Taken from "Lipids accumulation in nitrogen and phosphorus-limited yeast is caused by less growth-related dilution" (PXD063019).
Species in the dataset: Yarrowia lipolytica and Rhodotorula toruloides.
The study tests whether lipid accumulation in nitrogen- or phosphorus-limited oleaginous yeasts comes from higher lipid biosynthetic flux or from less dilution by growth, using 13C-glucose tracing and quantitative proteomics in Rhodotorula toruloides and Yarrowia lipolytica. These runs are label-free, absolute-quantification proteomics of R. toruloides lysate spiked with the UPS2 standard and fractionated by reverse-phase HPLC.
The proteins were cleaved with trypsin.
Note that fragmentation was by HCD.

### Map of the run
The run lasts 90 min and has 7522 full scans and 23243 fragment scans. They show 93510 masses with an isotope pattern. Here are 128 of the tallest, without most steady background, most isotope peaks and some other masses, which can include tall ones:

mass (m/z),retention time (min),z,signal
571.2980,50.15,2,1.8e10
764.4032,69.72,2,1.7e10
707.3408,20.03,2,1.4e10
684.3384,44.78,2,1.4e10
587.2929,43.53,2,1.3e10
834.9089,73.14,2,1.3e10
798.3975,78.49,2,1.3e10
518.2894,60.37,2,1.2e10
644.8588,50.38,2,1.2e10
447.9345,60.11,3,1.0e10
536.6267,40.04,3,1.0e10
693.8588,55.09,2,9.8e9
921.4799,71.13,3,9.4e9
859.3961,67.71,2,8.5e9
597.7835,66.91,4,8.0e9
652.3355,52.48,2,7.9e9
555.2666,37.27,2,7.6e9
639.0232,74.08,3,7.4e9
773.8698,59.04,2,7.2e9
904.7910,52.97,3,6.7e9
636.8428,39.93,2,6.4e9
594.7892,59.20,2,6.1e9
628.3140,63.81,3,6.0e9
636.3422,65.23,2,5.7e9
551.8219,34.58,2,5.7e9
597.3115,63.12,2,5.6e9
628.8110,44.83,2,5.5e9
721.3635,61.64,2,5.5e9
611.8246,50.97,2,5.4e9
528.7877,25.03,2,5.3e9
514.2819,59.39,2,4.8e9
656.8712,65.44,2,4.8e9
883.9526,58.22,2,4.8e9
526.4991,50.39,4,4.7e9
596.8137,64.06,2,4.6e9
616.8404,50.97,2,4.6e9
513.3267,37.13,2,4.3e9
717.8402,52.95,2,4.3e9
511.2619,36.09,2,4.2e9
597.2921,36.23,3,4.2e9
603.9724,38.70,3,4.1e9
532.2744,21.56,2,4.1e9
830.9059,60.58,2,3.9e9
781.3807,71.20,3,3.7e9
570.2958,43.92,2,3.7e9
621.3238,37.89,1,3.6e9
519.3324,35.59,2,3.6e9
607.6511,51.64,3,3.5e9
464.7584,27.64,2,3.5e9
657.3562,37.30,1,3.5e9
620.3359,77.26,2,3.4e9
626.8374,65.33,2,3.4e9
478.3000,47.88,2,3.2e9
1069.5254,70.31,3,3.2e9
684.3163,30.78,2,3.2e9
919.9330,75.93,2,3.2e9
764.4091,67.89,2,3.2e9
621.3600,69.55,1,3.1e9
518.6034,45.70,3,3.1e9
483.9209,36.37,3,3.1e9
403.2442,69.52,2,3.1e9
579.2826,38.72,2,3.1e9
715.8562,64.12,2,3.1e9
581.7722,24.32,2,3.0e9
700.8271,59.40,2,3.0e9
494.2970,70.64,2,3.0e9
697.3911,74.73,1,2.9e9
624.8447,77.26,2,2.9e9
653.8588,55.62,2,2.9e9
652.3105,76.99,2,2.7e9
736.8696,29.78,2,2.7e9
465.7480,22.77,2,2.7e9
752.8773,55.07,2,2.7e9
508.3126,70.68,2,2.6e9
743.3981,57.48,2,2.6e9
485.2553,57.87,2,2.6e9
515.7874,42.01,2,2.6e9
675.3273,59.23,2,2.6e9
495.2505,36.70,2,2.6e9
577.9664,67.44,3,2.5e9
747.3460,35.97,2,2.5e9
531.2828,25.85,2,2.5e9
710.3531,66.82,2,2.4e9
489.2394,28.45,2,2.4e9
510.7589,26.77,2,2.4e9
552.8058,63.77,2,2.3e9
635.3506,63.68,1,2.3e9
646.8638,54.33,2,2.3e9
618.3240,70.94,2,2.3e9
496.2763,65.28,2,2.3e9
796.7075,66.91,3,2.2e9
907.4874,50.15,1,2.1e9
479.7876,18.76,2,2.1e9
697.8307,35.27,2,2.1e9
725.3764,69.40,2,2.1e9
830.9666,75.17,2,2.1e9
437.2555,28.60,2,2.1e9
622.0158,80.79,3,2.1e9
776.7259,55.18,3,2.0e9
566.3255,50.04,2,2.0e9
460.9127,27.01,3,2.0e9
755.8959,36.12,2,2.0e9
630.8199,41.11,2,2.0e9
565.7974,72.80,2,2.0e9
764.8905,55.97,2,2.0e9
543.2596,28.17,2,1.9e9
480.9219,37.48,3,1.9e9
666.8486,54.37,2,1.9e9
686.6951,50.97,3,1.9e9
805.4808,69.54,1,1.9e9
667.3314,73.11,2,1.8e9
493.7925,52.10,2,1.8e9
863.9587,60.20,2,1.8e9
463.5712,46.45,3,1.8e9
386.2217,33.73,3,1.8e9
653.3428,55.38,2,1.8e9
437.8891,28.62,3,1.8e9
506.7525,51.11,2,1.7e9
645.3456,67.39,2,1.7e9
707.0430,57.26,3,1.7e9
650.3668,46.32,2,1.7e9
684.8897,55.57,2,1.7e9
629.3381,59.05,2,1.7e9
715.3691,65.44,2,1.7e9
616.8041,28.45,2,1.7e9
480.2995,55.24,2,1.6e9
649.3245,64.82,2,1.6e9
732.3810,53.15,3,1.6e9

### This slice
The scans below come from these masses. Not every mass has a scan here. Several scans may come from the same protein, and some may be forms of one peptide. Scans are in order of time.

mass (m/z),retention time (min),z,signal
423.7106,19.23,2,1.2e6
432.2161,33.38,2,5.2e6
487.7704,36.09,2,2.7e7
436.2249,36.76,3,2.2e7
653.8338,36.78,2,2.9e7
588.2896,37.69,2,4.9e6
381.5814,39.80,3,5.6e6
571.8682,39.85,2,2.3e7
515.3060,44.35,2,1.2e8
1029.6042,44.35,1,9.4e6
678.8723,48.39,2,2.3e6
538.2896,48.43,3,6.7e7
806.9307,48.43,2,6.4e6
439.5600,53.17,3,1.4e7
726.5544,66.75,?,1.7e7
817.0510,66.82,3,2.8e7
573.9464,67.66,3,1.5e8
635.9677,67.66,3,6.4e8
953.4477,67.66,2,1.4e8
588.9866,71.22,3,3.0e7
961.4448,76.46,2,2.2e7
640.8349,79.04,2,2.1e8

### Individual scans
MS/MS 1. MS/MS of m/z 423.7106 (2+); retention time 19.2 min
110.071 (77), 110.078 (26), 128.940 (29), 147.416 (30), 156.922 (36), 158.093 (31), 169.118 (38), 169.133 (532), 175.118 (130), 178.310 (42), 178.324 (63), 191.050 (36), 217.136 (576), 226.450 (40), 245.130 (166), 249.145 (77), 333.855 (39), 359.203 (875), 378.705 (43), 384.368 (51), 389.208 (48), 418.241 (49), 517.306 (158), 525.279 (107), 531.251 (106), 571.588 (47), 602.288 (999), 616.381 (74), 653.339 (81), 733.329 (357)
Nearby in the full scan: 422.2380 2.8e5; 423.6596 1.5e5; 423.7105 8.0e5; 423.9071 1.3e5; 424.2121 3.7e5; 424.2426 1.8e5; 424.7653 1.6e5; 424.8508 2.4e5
Peaks accounted for:
* 175.118 = y1
* 359.203 = y3
* 531.251 = y5
* 602.288 = y6
* 733.329 = y7
* 245.130 = b2
* 158.093 = y1-NH3
* 217.136 = a2
Best hit: IMAGDPSR
Reliability: firm
Competing matches: none in contention
Source protein: FGENESH: predicted gene_15.120 protein (FGENESH: predicted gene_15.120, A0A0K3CPS0)

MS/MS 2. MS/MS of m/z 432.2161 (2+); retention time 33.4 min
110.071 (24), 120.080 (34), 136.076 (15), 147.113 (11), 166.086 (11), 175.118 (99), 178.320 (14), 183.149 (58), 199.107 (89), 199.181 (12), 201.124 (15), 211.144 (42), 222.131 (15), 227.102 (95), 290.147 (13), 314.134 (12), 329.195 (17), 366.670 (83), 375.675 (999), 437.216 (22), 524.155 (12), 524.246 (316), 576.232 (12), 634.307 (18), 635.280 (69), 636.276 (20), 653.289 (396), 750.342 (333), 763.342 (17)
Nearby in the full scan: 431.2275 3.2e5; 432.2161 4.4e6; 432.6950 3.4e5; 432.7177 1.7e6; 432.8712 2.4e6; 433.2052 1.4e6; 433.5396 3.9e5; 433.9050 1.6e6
Peaks accounted for:
* 175.118 = y1
* 290.147 = y2
* 437.216 = y3
* 524.246 = y4
* 653.289 = y5
* 750.342 = y6
* 375.675 = y6++
* 211.144 = b2
* 635.280 = y5-H2O
* 366.670 = y6-H2O++
* 183.149 = a2
* 199.107 = int. PE-CO
* 227.102 = int. PE
* 314.134 = int. PES
* 576.232 = int. PESFD
* 120.080 = F immonium
Best hit: LPESFDR
Reliability: firm
Competing matches: none in contention
Source protein: BY PROTMAP: gi|472587229|gb|EMS24728.1| regulator of G protein signaling [Rhodosporidium toruloides NP11] gi|647401153|emb|CDR47189.1| RHTO0S14e00474g1_1 [Rhodosporidium toruloides] (FGENESH: predicted gene_2.520, A0A0K3CAC6)

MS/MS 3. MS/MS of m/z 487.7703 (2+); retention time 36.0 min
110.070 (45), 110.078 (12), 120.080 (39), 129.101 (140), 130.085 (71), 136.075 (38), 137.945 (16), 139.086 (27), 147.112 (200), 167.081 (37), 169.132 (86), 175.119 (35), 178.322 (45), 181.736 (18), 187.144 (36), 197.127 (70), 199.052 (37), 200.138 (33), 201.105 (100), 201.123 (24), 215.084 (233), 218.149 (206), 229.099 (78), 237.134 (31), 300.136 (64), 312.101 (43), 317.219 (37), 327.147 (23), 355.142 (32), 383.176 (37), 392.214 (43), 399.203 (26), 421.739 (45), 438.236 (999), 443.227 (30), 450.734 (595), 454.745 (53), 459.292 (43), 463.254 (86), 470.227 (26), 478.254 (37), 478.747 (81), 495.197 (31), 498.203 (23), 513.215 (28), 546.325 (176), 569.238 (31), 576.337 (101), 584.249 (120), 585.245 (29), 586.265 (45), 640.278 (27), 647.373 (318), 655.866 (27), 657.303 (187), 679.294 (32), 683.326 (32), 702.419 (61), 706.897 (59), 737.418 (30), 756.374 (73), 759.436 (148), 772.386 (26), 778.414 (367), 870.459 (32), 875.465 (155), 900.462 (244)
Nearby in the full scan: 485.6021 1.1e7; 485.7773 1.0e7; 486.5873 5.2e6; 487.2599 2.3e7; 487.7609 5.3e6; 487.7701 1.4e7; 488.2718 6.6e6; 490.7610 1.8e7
Peaks accounted for:
* 147.112 = y1
* 392.214 = y4
* 463.254 = y5
* 576.337 = y6
* 647.373 = y7
* 778.414 = y8
* 875.465 = y9
* 438.236 = y9++
* 197.127 = b2
* 399.203 = b4
* 129.101 = y1-H2O
* 130.085 = y1-NH3
* 169.132 = a2
* 300.136 = int. PMA
Best hit: VPMAIATGSK
Reliability: firm
Competing matches: none in contention
Source protein: Hydrolase (FGENESH: predicted gene_6.62, A0A0K3CC38)

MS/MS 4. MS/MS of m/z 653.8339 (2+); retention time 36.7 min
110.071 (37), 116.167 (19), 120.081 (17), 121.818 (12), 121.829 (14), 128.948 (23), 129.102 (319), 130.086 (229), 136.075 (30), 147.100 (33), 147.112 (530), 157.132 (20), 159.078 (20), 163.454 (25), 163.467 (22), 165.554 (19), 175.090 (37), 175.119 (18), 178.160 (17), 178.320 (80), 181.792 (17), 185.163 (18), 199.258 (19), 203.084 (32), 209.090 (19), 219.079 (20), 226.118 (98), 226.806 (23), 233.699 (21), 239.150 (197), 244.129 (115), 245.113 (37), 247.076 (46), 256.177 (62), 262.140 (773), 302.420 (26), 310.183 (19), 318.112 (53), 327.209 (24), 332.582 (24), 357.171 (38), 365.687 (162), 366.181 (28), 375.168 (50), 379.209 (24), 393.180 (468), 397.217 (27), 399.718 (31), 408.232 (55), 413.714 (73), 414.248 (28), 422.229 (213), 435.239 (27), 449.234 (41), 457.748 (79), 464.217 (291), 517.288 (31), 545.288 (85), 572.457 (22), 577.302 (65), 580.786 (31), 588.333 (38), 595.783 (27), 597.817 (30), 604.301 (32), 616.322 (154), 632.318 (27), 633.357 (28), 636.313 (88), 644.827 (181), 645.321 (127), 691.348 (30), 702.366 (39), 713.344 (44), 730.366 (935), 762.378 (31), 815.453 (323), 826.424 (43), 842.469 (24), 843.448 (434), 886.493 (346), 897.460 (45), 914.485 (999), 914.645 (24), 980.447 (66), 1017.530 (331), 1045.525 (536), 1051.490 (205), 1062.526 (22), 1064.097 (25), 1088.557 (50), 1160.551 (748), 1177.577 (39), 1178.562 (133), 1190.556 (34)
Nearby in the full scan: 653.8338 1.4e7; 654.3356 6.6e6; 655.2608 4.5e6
Peaks accounted for:
* 147.112 = y1
* 262.140 = y2
* 393.180 = y3
* 464.217 = y4
* 577.302 = y5
* 691.348 = y6
* 762.378 = y7
* 980.447 = y9
* 1051.490 = y10
* 604.301 = y11++
* 256.177 = b2
* 327.209 = b3
* 414.248 = b4
* 545.288 = b5
* 616.322 = b6
* 730.366 = b7
* 365.687 = b7++
* 843.448 = b8
* 422.229 = b8++
* 914.485 = b9
* 457.748 = b9++
* 1045.525 = b10
* 1160.551 = b11
* 580.786 = b11++
* 129.102 = y1-H2O
* 130.086 = y1-NH3
* 244.129 = y2-H2O
* 245.113 = y2-NH3
* 375.168 = y3-H2O
* 1190.556 = y11-NH3
* 595.783 = y11-NH3++
* 239.150 = b2-NH3
* 310.183 = b3-NH3
* 397.217 = b4-NH3
* 713.344 = b7-NH3
* 357.171 = b7-NH3++
* 826.424 = b8-NH3
* 413.714 = b8-NH3++
* 897.460 = b9-NH3
* 449.234 = b9-NH3++
* 517.288 = a5
* 588.333 = a6
* 702.366 = a7
* 815.453 = a8
* 886.493 = a9
* 1017.530 = a10
* 644.827 = p-H2O++
* 645.321 = p-NH3++
* 159.078 = int. AS
* 175.090 = int. MA-CO
* 203.084 = int. MA
* 219.079 = int. SM
* 247.076 = int. MD
* 318.112 = int. AMD
Best hit: VRASMANLAMDK
Reliability: firm
Competing matches: none in contention
Source protein: fructose-bisphosphate aldolase (FGENESH: predicted gene_7.294, A0A0K3CGG0)

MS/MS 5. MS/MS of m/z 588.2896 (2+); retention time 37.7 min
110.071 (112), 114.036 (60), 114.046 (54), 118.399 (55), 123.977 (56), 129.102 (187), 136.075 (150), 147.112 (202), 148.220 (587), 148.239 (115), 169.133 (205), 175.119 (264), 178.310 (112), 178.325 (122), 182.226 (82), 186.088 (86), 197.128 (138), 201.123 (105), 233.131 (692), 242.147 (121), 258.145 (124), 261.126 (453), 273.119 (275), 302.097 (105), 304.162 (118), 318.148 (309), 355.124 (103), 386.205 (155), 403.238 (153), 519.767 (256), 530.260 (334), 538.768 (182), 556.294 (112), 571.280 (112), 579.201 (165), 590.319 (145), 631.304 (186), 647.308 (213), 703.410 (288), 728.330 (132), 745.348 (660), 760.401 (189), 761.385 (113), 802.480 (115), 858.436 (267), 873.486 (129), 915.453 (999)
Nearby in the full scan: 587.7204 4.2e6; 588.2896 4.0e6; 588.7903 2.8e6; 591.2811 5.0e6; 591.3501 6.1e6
Peaks accounted for:
* 175.119 = y1
* 304.162 = y2
* 530.260 = y4
* 631.304 = y5
* 745.348 = y6
* 858.436 = y7
* 915.453 = y8
* 261.126 = b2
* 318.148 = b3
* 728.330 = y6-NH3
* 197.128 = b2-CH4SO
* 233.131 = a2
* 556.294 = p-CH4SO++
* 386.205 = int. GINT
Best hit: M[+15.9949]LGINTPEER
Reliability: firm
Competing matches: none in contention
Source protein: Hydrolase (FGENESH: predicted gene_6.62, A0A0K3CC38)

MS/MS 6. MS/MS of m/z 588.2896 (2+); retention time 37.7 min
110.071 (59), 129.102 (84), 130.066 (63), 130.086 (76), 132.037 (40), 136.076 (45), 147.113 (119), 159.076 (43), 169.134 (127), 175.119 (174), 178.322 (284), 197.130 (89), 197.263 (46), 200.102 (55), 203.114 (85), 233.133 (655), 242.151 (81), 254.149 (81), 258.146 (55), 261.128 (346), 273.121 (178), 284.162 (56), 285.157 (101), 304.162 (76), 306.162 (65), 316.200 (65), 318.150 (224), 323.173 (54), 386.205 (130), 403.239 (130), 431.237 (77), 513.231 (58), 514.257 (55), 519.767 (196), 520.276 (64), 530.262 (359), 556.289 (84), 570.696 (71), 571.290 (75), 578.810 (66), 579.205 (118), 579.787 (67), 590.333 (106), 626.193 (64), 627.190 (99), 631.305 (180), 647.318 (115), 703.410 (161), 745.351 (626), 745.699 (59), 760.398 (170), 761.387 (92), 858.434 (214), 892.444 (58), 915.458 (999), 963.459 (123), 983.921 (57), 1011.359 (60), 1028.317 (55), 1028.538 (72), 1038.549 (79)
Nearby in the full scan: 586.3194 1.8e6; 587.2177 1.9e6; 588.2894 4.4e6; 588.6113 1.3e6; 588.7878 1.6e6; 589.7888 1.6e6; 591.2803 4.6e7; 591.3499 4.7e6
The same precursor as scan 5 and at about the same time. Recurring here: that scan's b3, y1, y2, y4, y5, y6, y7 and y8.
Peaks accounted for:
* 175.119 = y1
* 304.162 = y2
* 530.262 = y4
* 631.305 = y5
* 745.351 = y6
* 858.434 = y7
* 915.458 = y8
* 1028.538 = y9
* 261.128 = b2
* 318.150 = b3
* 431.237 = b4
* 513.231 = y4-NH3
* 197.130 = b2-CH4SO
* 254.149 = b3-CH4SO
* 233.133 = a2
* 403.239 = a4
* 579.787 = p-NH3++
* 285.157 = int. GIN
* 386.205 = int. GINT
Best hit: M[+15.9949]LGINTPEER
Reliability: firm
Competing matches: none in contention
Source protein: Hydrolase (FGENESH: predicted gene_6.62, A0A0K3CC38)

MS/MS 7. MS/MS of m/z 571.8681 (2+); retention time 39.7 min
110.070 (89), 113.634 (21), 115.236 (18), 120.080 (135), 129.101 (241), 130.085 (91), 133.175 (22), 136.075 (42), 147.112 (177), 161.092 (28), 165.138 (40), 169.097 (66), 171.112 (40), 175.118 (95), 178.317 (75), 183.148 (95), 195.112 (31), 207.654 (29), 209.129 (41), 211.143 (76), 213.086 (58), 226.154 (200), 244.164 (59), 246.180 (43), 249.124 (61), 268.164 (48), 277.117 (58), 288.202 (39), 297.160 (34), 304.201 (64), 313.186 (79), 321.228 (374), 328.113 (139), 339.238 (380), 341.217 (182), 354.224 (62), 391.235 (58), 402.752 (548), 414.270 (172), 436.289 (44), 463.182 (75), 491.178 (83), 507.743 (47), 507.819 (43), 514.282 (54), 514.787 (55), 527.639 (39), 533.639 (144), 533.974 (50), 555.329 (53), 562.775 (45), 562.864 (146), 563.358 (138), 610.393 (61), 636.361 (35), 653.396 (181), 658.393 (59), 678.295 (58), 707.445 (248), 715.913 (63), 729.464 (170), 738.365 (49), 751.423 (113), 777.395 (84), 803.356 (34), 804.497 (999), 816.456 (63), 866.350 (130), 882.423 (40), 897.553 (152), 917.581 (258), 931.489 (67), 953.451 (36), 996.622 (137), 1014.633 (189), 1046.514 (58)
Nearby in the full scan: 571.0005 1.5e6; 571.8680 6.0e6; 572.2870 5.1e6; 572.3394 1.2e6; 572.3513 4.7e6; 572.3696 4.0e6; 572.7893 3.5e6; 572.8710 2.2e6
Peaks accounted for:
* 147.112 = y1
* 246.180 = y2
* 414.270 = y4
* 610.393 = y6
* 707.445 = y7
* 354.224 = y7++
* 804.497 = y8
* 402.752 = y8++
* 917.581 = y9
* 1014.633 = y10
* 507.819 = y10++
* 226.154 = b2
* 339.238 = b3
* 436.289 = b4
* 729.464 = b7
* 897.553 = b9
* 996.622 = b10
* 129.101 = y1-H2O
* 130.085 = y1-NH3
* 209.129 = b2-NH3
* 321.228 = b3-H2O
* 562.864 = p-H2O++
* 563.358 = p-NH3++
* 169.097 = int. PA
* 171.112 = int. AV
* 183.148 = int. PL-CO
* 195.112 = int. PP
* 211.143 = int. PL
* 268.164 = int. VPA
* 391.235 = int. PPPV
Best hit: KPLPPPVPAVK
Reliability: firm
Competing matches: none in contention
Source protein: a variant or close relative of fructose-bisphosphate aldolase (FGENESH: predicted gene_7.294, A0A0K3CGG0)

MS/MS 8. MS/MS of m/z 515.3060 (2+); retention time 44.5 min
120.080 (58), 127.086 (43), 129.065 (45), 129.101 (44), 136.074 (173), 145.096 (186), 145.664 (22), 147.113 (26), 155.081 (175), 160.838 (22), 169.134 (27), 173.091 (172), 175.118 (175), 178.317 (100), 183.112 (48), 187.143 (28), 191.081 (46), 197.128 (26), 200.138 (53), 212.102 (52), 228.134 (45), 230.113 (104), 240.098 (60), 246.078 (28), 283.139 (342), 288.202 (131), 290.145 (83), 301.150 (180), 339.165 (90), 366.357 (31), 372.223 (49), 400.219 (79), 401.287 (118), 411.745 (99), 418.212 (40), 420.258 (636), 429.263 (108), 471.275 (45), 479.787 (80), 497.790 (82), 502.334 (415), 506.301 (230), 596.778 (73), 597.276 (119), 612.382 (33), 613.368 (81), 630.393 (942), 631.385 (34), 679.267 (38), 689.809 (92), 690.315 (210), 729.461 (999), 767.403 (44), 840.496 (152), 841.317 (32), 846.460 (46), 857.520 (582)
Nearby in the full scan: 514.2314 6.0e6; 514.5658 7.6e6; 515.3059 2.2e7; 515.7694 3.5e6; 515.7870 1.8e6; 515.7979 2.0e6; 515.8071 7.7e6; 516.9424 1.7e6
Peaks accounted for:
* 175.118 = y1
* 288.202 = y2
* 401.287 = y3
* 502.334 = y4
* 630.393 = y5
* 729.461 = y6
* 857.520 = y7
* 429.263 = y7++
* 479.787 = y8++
* 173.091 = b2
* 301.150 = b3
* 400.219 = b4
* 612.382 = y5-H2O
* 613.368 = y5-NH3
* 840.496 = y7-NH3
* 420.258 = y7-H2O++
* 471.275 = y8-NH3++
* 155.081 = b2-H2O
* 283.139 = b3-H2O
* 145.096 = a2
* 372.223 = a4
* 506.301 = p-H2O++
* 200.138 = int. QV-CO
* 212.102 = int. TQ-H2O
* 228.134 = int. QV
* 230.113 = int. TQ
Best hit: ATQVQTLLR
Reliability: firm
Competing matches: none in contention
Source protein: BY PROTMAP: gi|472587229|gb|EMS24728.1| regulator of G protein signaling [Rhodosporidium toruloides NP11] gi|647401153|emb|CDR47189.1| RHTO0S14e00474g1_1 [Rhodosporidium toruloides] (FGENESH: predicted gene_2.520, A0A0K3CAC6)

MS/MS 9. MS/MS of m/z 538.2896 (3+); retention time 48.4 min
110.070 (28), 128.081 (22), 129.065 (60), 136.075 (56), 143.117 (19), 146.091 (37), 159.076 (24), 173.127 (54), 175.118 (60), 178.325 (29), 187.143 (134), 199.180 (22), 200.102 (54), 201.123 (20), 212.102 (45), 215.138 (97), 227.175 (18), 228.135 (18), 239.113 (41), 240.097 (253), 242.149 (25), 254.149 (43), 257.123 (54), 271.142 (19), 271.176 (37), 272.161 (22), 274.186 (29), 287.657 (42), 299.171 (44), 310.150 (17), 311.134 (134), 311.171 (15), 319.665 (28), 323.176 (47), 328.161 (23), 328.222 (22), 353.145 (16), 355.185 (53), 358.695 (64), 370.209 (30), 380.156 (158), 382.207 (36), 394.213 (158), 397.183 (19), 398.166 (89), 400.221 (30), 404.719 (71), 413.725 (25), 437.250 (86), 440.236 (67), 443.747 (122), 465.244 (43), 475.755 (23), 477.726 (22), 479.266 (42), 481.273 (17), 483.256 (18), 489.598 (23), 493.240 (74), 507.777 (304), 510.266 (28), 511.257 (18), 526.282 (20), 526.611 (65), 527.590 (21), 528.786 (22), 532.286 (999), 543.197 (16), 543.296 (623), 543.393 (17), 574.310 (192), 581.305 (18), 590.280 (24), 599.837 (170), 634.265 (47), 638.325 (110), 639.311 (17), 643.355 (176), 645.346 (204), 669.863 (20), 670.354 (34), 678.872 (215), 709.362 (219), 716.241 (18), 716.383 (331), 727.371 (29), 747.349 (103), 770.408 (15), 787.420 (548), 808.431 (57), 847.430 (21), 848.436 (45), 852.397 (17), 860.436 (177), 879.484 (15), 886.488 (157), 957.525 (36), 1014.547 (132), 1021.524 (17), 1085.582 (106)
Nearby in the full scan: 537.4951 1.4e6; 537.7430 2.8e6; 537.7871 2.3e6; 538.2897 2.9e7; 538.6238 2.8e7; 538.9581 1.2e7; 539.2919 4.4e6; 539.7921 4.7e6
Peaks accounted for:
* 175.118 = y1
* 274.186 = y2
* 437.250 = y3
* 574.310 = y4
* 287.657 = y4++
* 645.346 = y5
* 323.176 = y5++
* 716.383 = y6
* 358.695 = y6++
* 787.420 = y7
* 394.213 = y7++
* 886.488 = y8
* 443.747 = y8++
* 957.525 = y9
* 479.266 = y9++
* 1014.547 = y10
* 507.777 = y10++
* 1085.582 = y11
* 543.296 = y11++
* 599.837 = y12++
* 643.355 = y13++
* 678.872 = y14++
* 257.123 = b2
* 328.161 = b3
* 727.371 = b8
* 669.863 = y14-H2O++
* 239.113 = b2-H2O
* 240.097 = b2-NH3
* 310.150 = b3-H2O
* 311.134 = b3-NH3
* 397.183 = b4-H2O
* 398.166 = b4-NH3
* 510.266 = b5-H2O
* 581.305 = b6-H2O
* 638.325 = b7-H2O
* 639.311 = b7-NH3
* 709.362 = b8-H2O
* 808.431 = b9-H2O
* 532.286 = p-H2O+++
* 129.065 = int. AG
* 159.076 = int. AS
* 173.127 = int. SI-CO
* 200.102 = int. QA
* 201.123 = int. SI
* 228.135 = int. GAV
* 242.149 = int. IAG
* 254.149 = int. ASI-H2O
* 272.161 = int. ASI
* 299.171 = int. AGAV
* 400.221 = int. QASI
* 110.070 = H immonium
* 136.075 = Y immonium
Best hit: QQASIAGAVAAAHYVR
Reliability: firm
Competing matches: none in contention
Source protein: fructose-bisphosphate aldolase (FGENESH: predicted gene_7.294, A0A0K3CGG0)
Likely interfering peptide: TLLLDDEAGK [z=2] - b2 215.138, b3 328.222, y6 634.265, y7 747.349, y8 860.436

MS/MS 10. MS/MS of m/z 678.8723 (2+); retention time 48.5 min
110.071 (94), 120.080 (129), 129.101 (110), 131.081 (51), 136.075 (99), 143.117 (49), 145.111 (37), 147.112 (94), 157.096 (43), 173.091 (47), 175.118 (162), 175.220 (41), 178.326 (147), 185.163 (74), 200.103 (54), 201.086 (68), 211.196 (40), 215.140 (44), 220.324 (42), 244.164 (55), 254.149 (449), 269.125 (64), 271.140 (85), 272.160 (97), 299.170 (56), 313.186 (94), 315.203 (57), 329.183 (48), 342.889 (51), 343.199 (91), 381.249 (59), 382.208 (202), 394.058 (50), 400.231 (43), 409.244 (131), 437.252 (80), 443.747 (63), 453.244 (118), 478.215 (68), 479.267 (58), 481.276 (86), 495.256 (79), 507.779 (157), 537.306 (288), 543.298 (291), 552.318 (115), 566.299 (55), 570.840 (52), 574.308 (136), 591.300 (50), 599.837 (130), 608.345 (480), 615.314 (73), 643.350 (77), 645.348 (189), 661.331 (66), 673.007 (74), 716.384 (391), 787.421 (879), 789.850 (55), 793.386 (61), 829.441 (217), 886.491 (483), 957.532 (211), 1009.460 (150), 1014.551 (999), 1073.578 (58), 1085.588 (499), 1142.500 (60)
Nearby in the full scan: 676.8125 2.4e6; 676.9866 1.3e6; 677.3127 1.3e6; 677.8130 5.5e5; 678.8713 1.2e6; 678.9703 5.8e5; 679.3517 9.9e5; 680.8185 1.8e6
Against scan 9, this peptide measures about 256.12 Da lighter. Recurring here: scan 9's y9, y9++, y10, y10++, y11, y11++, y12++ and y13++.
Peaks accounted for:
* 175.118 = y1
* 437.252 = y3
* 574.308 = y4
* 645.348 = y5
* 716.384 = y6
* 787.421 = y7
* 886.491 = y8
* 443.747 = y8++
* 957.532 = y9
* 479.267 = y9++
* 1014.551 = y10
* 507.779 = y10++
* 1085.588 = y11
* 543.298 = y11++
* 599.837 = y12++
* 643.350 = y13++
* 272.160 = b3
* 343.199 = b4
* 254.149 = b3-H2O
* 382.208 = b5-H2O
* 453.244 = b6-H2O
* 552.318 = b7-H2O
* 131.081 = a2
* 244.164 = a3
* 315.203 = a4
* 200.103 = int. AGA
* 299.170 = int. AGAV
* 313.186 = int. IAGA
* 329.183 = int. SIAG
* 110.071 = H immonium
* 136.075 = Y immonium
Best hit: ASIAGAVAAAHYVR
Reliability: firm
Competing matches: none in contention
Source protein: fructose-bisphosphate aldolase (FGENESH: predicted gene_7.294, A0A0K3CGG0)

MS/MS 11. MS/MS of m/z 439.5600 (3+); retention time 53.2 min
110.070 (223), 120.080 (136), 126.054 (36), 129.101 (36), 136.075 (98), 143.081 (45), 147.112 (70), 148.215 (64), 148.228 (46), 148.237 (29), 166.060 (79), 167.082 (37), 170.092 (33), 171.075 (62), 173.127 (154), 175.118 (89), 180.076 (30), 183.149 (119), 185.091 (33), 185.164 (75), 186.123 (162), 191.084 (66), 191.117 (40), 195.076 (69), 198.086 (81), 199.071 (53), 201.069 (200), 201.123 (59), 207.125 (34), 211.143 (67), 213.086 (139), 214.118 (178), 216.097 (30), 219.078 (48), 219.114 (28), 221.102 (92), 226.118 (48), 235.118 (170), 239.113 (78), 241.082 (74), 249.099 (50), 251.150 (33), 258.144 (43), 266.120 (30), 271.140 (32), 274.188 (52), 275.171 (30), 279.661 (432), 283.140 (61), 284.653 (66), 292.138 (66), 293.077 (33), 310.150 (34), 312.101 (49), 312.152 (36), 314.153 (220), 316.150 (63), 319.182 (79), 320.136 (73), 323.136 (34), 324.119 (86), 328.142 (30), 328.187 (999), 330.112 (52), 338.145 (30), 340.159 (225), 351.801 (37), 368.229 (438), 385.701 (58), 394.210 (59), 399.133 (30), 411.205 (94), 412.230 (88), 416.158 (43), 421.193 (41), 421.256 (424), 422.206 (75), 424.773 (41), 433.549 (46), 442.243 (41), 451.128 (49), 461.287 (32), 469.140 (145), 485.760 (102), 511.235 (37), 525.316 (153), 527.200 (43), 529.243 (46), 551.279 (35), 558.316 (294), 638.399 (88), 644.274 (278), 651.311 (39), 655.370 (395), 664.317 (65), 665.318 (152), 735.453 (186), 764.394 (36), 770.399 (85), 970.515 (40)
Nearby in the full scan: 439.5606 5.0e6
Peaks accounted for: none
Best hit: no peptide assigned

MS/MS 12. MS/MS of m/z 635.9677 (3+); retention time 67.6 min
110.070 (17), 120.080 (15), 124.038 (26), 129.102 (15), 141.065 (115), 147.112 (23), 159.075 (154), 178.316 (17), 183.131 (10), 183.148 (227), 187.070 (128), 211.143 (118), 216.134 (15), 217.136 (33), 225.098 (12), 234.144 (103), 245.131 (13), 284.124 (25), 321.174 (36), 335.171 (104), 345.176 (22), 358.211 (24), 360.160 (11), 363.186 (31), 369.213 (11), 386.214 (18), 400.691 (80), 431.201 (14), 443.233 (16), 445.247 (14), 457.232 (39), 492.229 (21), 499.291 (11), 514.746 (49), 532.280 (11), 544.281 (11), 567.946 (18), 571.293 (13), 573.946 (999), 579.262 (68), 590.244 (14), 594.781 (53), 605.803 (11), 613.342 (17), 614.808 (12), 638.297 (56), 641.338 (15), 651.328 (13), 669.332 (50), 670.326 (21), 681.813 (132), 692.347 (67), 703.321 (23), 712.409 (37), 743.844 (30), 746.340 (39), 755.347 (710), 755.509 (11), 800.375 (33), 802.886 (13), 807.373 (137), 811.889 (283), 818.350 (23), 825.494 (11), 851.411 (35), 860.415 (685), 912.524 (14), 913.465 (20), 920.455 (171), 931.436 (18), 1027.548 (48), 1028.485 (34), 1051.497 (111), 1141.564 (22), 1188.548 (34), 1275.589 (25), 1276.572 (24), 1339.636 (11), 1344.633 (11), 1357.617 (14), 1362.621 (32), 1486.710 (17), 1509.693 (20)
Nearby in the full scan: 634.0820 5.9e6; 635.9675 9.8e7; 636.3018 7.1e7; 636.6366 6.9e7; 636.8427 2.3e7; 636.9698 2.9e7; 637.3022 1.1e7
Peaks accounted for:
* 147.112 = y1
* 234.144 = y2
* 363.186 = y3
* 492.229 = y4
* 579.262 = y5
* 692.347 = y6
* 807.373 = y7
* 920.455 = y8
* 1051.497 = y9
* 1188.548 = y10
* 594.781 = y10++
* 1275.589 = y11
* 638.297 = y11++
* 1362.621 = y12
* 681.813 = y12++
* 1509.693 = y13
* 755.347 = y13++
* 811.889 = y14++
* 860.415 = y15++
* 573.946 = y15+++
* 187.070 = b2
* 284.124 = b3
* 544.281 = b5
* 129.102 = y1-H2O
* 216.134 = y2-H2O
* 345.176 = y3-H2O
* 746.340 = y13-H2O++
* 802.886 = y14-H2O++
* 851.411 = y15-H2O++
* 159.075 = a2
* 183.148 = int. PL-CO
* 211.143 = int. PL
* 225.098 = int. SH
* 358.211 = int. PLF
* 445.247 = int. PLFS
* 532.280 = int. PLFSS
* 669.332 = int. PLFSSH
* 110.070 = H immonium
* 120.080 = F immonium
Best hit: GEPLFSSHMLDLSEESK
Reliability: firm
Competing matches: none in contention
Source protein: fructose-bisphosphate aldolase (FGENESH: predicted gene_7.294, A0A0K3CGG0)
Likely interfering peptide: MLDSLVNLPNR [z=2] - b2 245.131, b3 360.160, y3 386.214, y5 613.342, y6 712.409, y7 825.494, y8 912.524, y9 1027.548

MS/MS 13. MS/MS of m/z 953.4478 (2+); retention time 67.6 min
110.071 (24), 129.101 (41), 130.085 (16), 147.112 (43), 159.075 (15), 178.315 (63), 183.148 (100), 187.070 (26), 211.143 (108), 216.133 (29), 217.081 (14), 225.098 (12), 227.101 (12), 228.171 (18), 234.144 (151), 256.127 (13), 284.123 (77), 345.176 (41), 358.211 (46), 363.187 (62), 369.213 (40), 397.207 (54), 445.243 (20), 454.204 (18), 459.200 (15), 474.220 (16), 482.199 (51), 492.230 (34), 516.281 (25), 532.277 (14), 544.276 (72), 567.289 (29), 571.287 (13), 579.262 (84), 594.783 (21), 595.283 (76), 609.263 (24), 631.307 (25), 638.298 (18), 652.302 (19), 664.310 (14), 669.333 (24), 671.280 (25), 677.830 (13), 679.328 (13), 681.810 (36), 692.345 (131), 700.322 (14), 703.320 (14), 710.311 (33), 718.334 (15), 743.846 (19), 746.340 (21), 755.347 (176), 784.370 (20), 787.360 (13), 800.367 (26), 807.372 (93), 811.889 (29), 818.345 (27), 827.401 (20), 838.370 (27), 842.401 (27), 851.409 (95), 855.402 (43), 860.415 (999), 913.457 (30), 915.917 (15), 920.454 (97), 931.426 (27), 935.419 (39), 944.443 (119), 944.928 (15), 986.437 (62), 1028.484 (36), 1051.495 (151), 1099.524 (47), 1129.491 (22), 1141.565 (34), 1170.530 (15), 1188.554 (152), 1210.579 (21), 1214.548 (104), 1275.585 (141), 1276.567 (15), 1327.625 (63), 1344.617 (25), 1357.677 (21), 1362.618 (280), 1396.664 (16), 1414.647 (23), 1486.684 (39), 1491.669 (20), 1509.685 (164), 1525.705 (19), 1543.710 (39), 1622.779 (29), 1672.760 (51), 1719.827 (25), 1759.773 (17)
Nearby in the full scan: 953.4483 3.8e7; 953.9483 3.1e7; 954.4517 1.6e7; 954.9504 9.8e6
Same neutral mass as scan 12, in a different charge state and at about the same time. Shared peaks include that scan's y11, y11++, y12, y12++, y13, y13++, y14++ and y15++.
Peaks accounted for:
* 147.112 = y1
* 234.144 = y2
* 363.187 = y3
* 492.230 = y4
* 579.262 = y5
* 692.345 = y6
* 807.372 = y7
* 920.454 = y8
* 1051.495 = y9
* 1188.554 = y10
* 594.783 = y10++
* 1275.585 = y11
* 638.298 = y11++
* 1362.618 = y12
* 681.810 = y12++
* 1509.685 = y13
* 755.347 = y13++
* 1622.779 = y14
* 811.889 = y14++
* 1719.827 = y15
* 860.415 = y15++
* 187.070 = b2
* 284.123 = b3
* 397.207 = b4
* 544.276 = b5
* 631.307 = b6
* 718.334 = b7
* 855.402 = b8
* 986.437 = b9
* 1099.524 = b10
* 1214.548 = b11
* 1327.625 = b12
* 1543.710 = b14
* 1672.760 = b15
* 1759.773 = b16
* 129.101 = y1-H2O
* 130.085 = y1-NH3
* 216.133 = y2-H2O
* 345.176 = y3-H2O
* 474.220 = y4-H2O
* 1170.530 = y10-H2O
* 1344.617 = y12-H2O
* 1491.669 = y13-H2O
* 746.340 = y13-H2O++
* 851.409 = y15-H2O++
* 700.322 = b7-H2O
* 1396.664 = b13-H2O
* 1525.705 = b14-H2O
* 159.075 = a2
* 256.127 = a3
* 369.213 = a4
* 516.281 = a5
* 827.401 = a8
* 944.443 = p-H2O++
* 944.928 = p-NH3++
* 183.148 = int. PL-CO
* 211.143 = int. PL
* 217.081 = int. SE
* 225.098 = int. SH
* 227.101 = int. EP
* 358.211 = int. PLF
* 445.243 = int. PLFS
* 459.200 = int. FSSH
* 532.277 = int. PLFSS
* 669.333 = int. PLFSSH
* 110.071 = H immonium
Best hit: GEPLFSSHMLDLSEESK
Reliability: firm
Competing matches: none in contention
Source protein: fructose-bisphosphate aldolase (FGENESH: predicted gene_7.294, A0A0K3CGG0)

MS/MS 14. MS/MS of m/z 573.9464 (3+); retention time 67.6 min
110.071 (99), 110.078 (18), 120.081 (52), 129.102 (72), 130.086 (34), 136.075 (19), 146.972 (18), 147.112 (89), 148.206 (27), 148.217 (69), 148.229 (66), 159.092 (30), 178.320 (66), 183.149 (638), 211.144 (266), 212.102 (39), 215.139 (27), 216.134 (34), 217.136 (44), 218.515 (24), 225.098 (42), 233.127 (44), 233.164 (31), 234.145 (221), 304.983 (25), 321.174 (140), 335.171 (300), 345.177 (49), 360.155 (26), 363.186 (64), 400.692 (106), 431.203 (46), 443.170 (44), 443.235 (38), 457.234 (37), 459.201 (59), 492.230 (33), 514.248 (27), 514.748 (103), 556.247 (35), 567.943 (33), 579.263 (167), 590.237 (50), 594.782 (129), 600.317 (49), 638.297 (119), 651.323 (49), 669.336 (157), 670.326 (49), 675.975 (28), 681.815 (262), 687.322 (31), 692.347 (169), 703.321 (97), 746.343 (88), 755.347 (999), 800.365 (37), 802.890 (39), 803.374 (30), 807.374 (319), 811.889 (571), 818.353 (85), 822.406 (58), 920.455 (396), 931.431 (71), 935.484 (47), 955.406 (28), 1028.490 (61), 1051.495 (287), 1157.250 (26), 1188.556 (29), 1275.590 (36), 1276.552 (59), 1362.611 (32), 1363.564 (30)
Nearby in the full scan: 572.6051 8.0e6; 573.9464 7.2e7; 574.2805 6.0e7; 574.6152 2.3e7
Compared with scan 13, this peptide measures about 186.06 Da lighter. The two peak together, so the shorter may have broken off the longer in the ion source. Recurring here: scan 13's y10, y10++, y11, y11++, y12, y12++, y13++ and y14++. Moved by the same mass: that scan's b4 to 211.144 (b2 here), b8 to 669.336 (b6 here), b11 to 1028.490 (b9 here).
Peaks accounted for:
* 147.112 = y1
* 234.145 = y2
* 363.186 = y3
* 492.230 = y4
* 579.263 = y5
* 692.347 = y6
* 807.374 = y7
* 920.455 = y8
* 1051.495 = y9
* 1188.556 = y10
* 594.782 = y10++
* 1275.590 = y11
* 638.297 = y11++
* 1362.611 = y12
* 681.815 = y12++
* 755.347 = y13++
* 811.889 = y14++
* 211.144 = b2
* 669.336 = b6
* 335.171 = b6++
* 400.692 = b7++
* 457.234 = b8++
* 1028.490 = b9
* 514.748 = b9++
* 129.102 = y1-H2O
* 130.086 = y1-NH3
* 216.134 = y2-H2O
* 345.177 = y3-H2O
* 746.343 = y13-H2O++
* 802.890 = y14-H2O++
* 803.374 = y14-NH3++
* 651.323 = b6-H2O
* 670.326 = b12-H2O++
* 183.149 = a2
* 567.943 = p-H2O+++
* 225.098 = int. SH
* 360.155 = int. MLD
* 443.170 = int. SSHM
* 459.201 = int. FSSH
* 110.071 = H immonium
* 120.081 = F immonium
Best hit: PLFSSHMLDLSEESK
Reliability: firm
Competing matches: none in contention
Source protein: fructose-bisphosphate aldolase (FGENESH: predicted gene_7.294, A0A0K3CGG0)

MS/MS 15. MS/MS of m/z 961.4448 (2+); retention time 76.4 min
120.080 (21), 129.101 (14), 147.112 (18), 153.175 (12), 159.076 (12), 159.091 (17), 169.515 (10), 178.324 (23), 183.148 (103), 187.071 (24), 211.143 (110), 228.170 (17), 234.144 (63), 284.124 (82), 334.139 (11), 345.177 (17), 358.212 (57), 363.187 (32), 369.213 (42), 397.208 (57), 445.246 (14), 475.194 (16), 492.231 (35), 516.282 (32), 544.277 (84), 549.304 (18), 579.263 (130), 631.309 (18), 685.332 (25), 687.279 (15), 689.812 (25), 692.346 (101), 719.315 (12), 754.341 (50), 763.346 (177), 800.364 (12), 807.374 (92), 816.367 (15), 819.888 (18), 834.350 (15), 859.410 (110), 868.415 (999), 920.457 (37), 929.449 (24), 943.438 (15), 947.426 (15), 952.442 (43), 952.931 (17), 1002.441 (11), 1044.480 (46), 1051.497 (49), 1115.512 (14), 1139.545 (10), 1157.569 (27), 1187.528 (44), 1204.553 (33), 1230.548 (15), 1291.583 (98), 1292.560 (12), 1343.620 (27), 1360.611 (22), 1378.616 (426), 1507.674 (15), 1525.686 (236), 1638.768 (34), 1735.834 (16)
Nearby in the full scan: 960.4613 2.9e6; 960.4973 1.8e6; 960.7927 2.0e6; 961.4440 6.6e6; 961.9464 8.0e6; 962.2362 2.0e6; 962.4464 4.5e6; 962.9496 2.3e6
Against scan 12, this peptide measures about 15.99 Da heavier. The peaks in common include that scan's y1, y2, y3, y4, y5, y6, y7 and y8. Shifted by that mass, divided by the ion's charge: scan 12's y10 to 1204.553, y11 to 1291.583, y12 to 1378.616, y12++ to 689.812, y13 to 1525.686.
Peaks accounted for:
* 147.112 = y1
* 234.144 = y2
* 363.187 = y3
* 492.231 = y4
* 579.263 = y5
* 692.346 = y6
* 807.374 = y7
* 920.457 = y8
* 1204.553 = y10
* 1291.583 = y11
* 1378.616 = y12
* 689.812 = y12++
* 1525.686 = y13
* 763.346 = y13++
* 1638.768 = y14
* 819.888 = y14++
* 1735.834 = y15
* 868.415 = y15++
* 187.071 = b2
* 284.124 = b3
* 397.208 = b4
* 544.277 = b5
* 631.309 = b6
* 1002.441 = b9
* 1115.512 = b10
* 1230.548 = b11
* 1343.620 = b12
* 129.101 = y1-H2O
* 345.177 = y3-H2O
* 1187.528 = y10-NH3
* 1360.611 = y12-H2O
* 1507.674 = y13-H2O
* 754.341 = y13-H2O++
* 859.410 = y15-H2O++
* 159.076 = a2
* 369.213 = a4
* 516.282 = a5
* 929.449 = p-CH4SO++
* 952.442 = p-H2O++
* 952.931 = p-NH3++
* 183.148 = int. PL-CO
* 211.143 = int. PL
* 358.212 = int. PLF
* 445.246 = int. PLFS
* 120.080 = F immonium
Best hit: GEPLFSSHM[+15.9949]LDLSEESK
Reliability: firm
Competing matches: none in contention
Source protein: fructose-bisphosphate aldolase (FGENESH: predicted gene_7.294, A0A0K3CGG0)

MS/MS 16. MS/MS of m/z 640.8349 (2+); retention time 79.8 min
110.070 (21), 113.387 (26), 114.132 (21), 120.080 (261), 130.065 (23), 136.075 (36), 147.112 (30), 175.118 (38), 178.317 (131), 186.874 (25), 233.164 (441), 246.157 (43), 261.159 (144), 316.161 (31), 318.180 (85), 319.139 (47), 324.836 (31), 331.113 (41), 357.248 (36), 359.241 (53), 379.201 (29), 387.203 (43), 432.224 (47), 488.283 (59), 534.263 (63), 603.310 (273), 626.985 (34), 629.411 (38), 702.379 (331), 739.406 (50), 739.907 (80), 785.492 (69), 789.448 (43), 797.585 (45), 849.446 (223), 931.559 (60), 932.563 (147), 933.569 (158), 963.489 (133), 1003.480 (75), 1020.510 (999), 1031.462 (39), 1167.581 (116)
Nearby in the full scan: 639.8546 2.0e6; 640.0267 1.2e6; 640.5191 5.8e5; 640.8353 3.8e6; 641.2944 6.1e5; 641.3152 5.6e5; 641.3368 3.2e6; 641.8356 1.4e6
Peaks accounted for:
* 175.118 = y1
* 246.157 = y2
* 359.241 = y3
* 488.283 = y4
* 603.310 = y5
* 702.379 = y6
* 849.446 = y7
* 963.489 = y8
* 1020.510 = y9
* 1167.581 = y10
* 261.159 = b2
* 318.180 = b3
* 432.224 = b4
* 1003.480 = y9-NH3
* 233.164 = a2
* 319.139 = int. FGN
* 120.080 = F immonium
Best hit: LFGNFVDELAR
Reliability: firm
Competing matches: none in contention
Source protein: fructose-bisphosphate aldolase (FGENESH: predicted gene_7.294, A0A0K3CGG0)

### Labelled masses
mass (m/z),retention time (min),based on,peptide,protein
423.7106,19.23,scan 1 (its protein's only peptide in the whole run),IMAGDPSR,FGENESH: predicted gene_15.120 protein (A0A0K3CPS0) (rests on one peptide)
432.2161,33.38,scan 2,LPESFDR,BY PROTMAP: gi|472587229|gb|EMS24728.1| regulator of G protein signaling [Rhodosporidium toruloides NP11] gi|647401153|emb|CDR47189.1| RHTO0S14e00474g1_1 [Rhodosporidium toruloides] (A0A0K3CAC6)
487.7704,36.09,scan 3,VPMAIATGSK,Hydrolase (A0A0K3CC38)
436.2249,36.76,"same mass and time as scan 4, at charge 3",VRASMANLAMDK,fructose-bisphosphate aldolase (A0A0K3CGG0)
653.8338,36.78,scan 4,VRASMANLAMDK,fructose-bisphosphate aldolase (A0A0K3CGG0)
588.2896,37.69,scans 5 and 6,M[+15.9949]LGINTPEER,Hydrolase (A0A0K3CC38)
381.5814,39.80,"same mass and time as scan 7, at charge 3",KPLPPPVPAVK,a variant or close relative of fructose-bisphosphate aldolase (A0A0K3CGG0)
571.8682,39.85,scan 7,KPLPPPVPAVK,a variant or close relative of fructose-bisphosphate aldolase (A0A0K3CGG0)
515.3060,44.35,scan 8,ATQVQTLLR,BY PROTMAP: gi|472587229|gb|EMS24728.1| regulator of G protein signaling [Rhodosporidium toruloides NP11] gi|647401153|emb|CDR47189.1| RHTO0S14e00474g1_1 [Rhodosporidium toruloides] (A0A0K3CAC6)
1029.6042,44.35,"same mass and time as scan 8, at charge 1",ATQVQTLLR,BY PROTMAP: gi|472587229|gb|EMS24728.1| regulator of G protein signaling [Rhodosporidium toruloides NP11] gi|647401153|emb|CDR47189.1| RHTO0S14e00474g1_1 [Rhodosporidium toruloides] (A0A0K3CAC6)
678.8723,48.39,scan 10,ASIAGAVAAAHYVR,fructose-bisphosphate aldolase (A0A0K3CGG0)
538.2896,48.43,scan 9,QQASIAGAVAAAHYVR,fructose-bisphosphate aldolase (A0A0K3CGG0)
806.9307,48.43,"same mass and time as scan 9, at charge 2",QQASIAGAVAAAHYVR,fructose-bisphosphate aldolase (A0A0K3CGG0)
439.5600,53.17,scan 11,unknown,-
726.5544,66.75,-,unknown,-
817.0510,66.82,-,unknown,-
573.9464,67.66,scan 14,PLFSSHMLDLSEESK,fructose-bisphosphate aldolase (A0A0K3CGG0)
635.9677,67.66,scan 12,GEPLFSSHMLDLSEESK,fructose-bisphosphate aldolase (A0A0K3CGG0)
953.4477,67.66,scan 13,GEPLFSSHMLDLSEESK,fructose-bisphosphate aldolase (A0A0K3CGG0)
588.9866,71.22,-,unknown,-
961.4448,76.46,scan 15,GEPLFSSHM[+15.9949]LDLSEESK,fructose-bisphosphate aldolase (A0A0K3CGG0)
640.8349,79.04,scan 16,LFGNFVDELAR,fructose-bisphosphate aldolase (A0A0K3CGG0)

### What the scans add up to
- Scans 2 and 8: 2 peptides of BY PROTMAP: gi|472587229|gb|EMS24728.1| regulator of G protein signaling [Rhodosporidium toruloides NP11] gi|647401153|emb|CDR47189.1| RHTO0S14e00474g1_1 [Rhodosporidium toruloides] (FGENESH: predicted gene_2.520, A0A0K3CAC6). These scans cover residues 229-235 and 619-627 of its 724 residues.
- Scans 3, 5 and 6: 2 peptides of Hydrolase (FGENESH: predicted gene_6.62, A0A0K3CC38). These scans cover residues 133-142 and 189-198 of its 262 residues.
- Scans 4, 7, 9, 10, 12, 13, 14, 15 and 16: 7 peptides of fructose-bisphosphate aldolase (FGENESH: predicted gene_7.294, A0A0K3CGG0) or of its close relatives.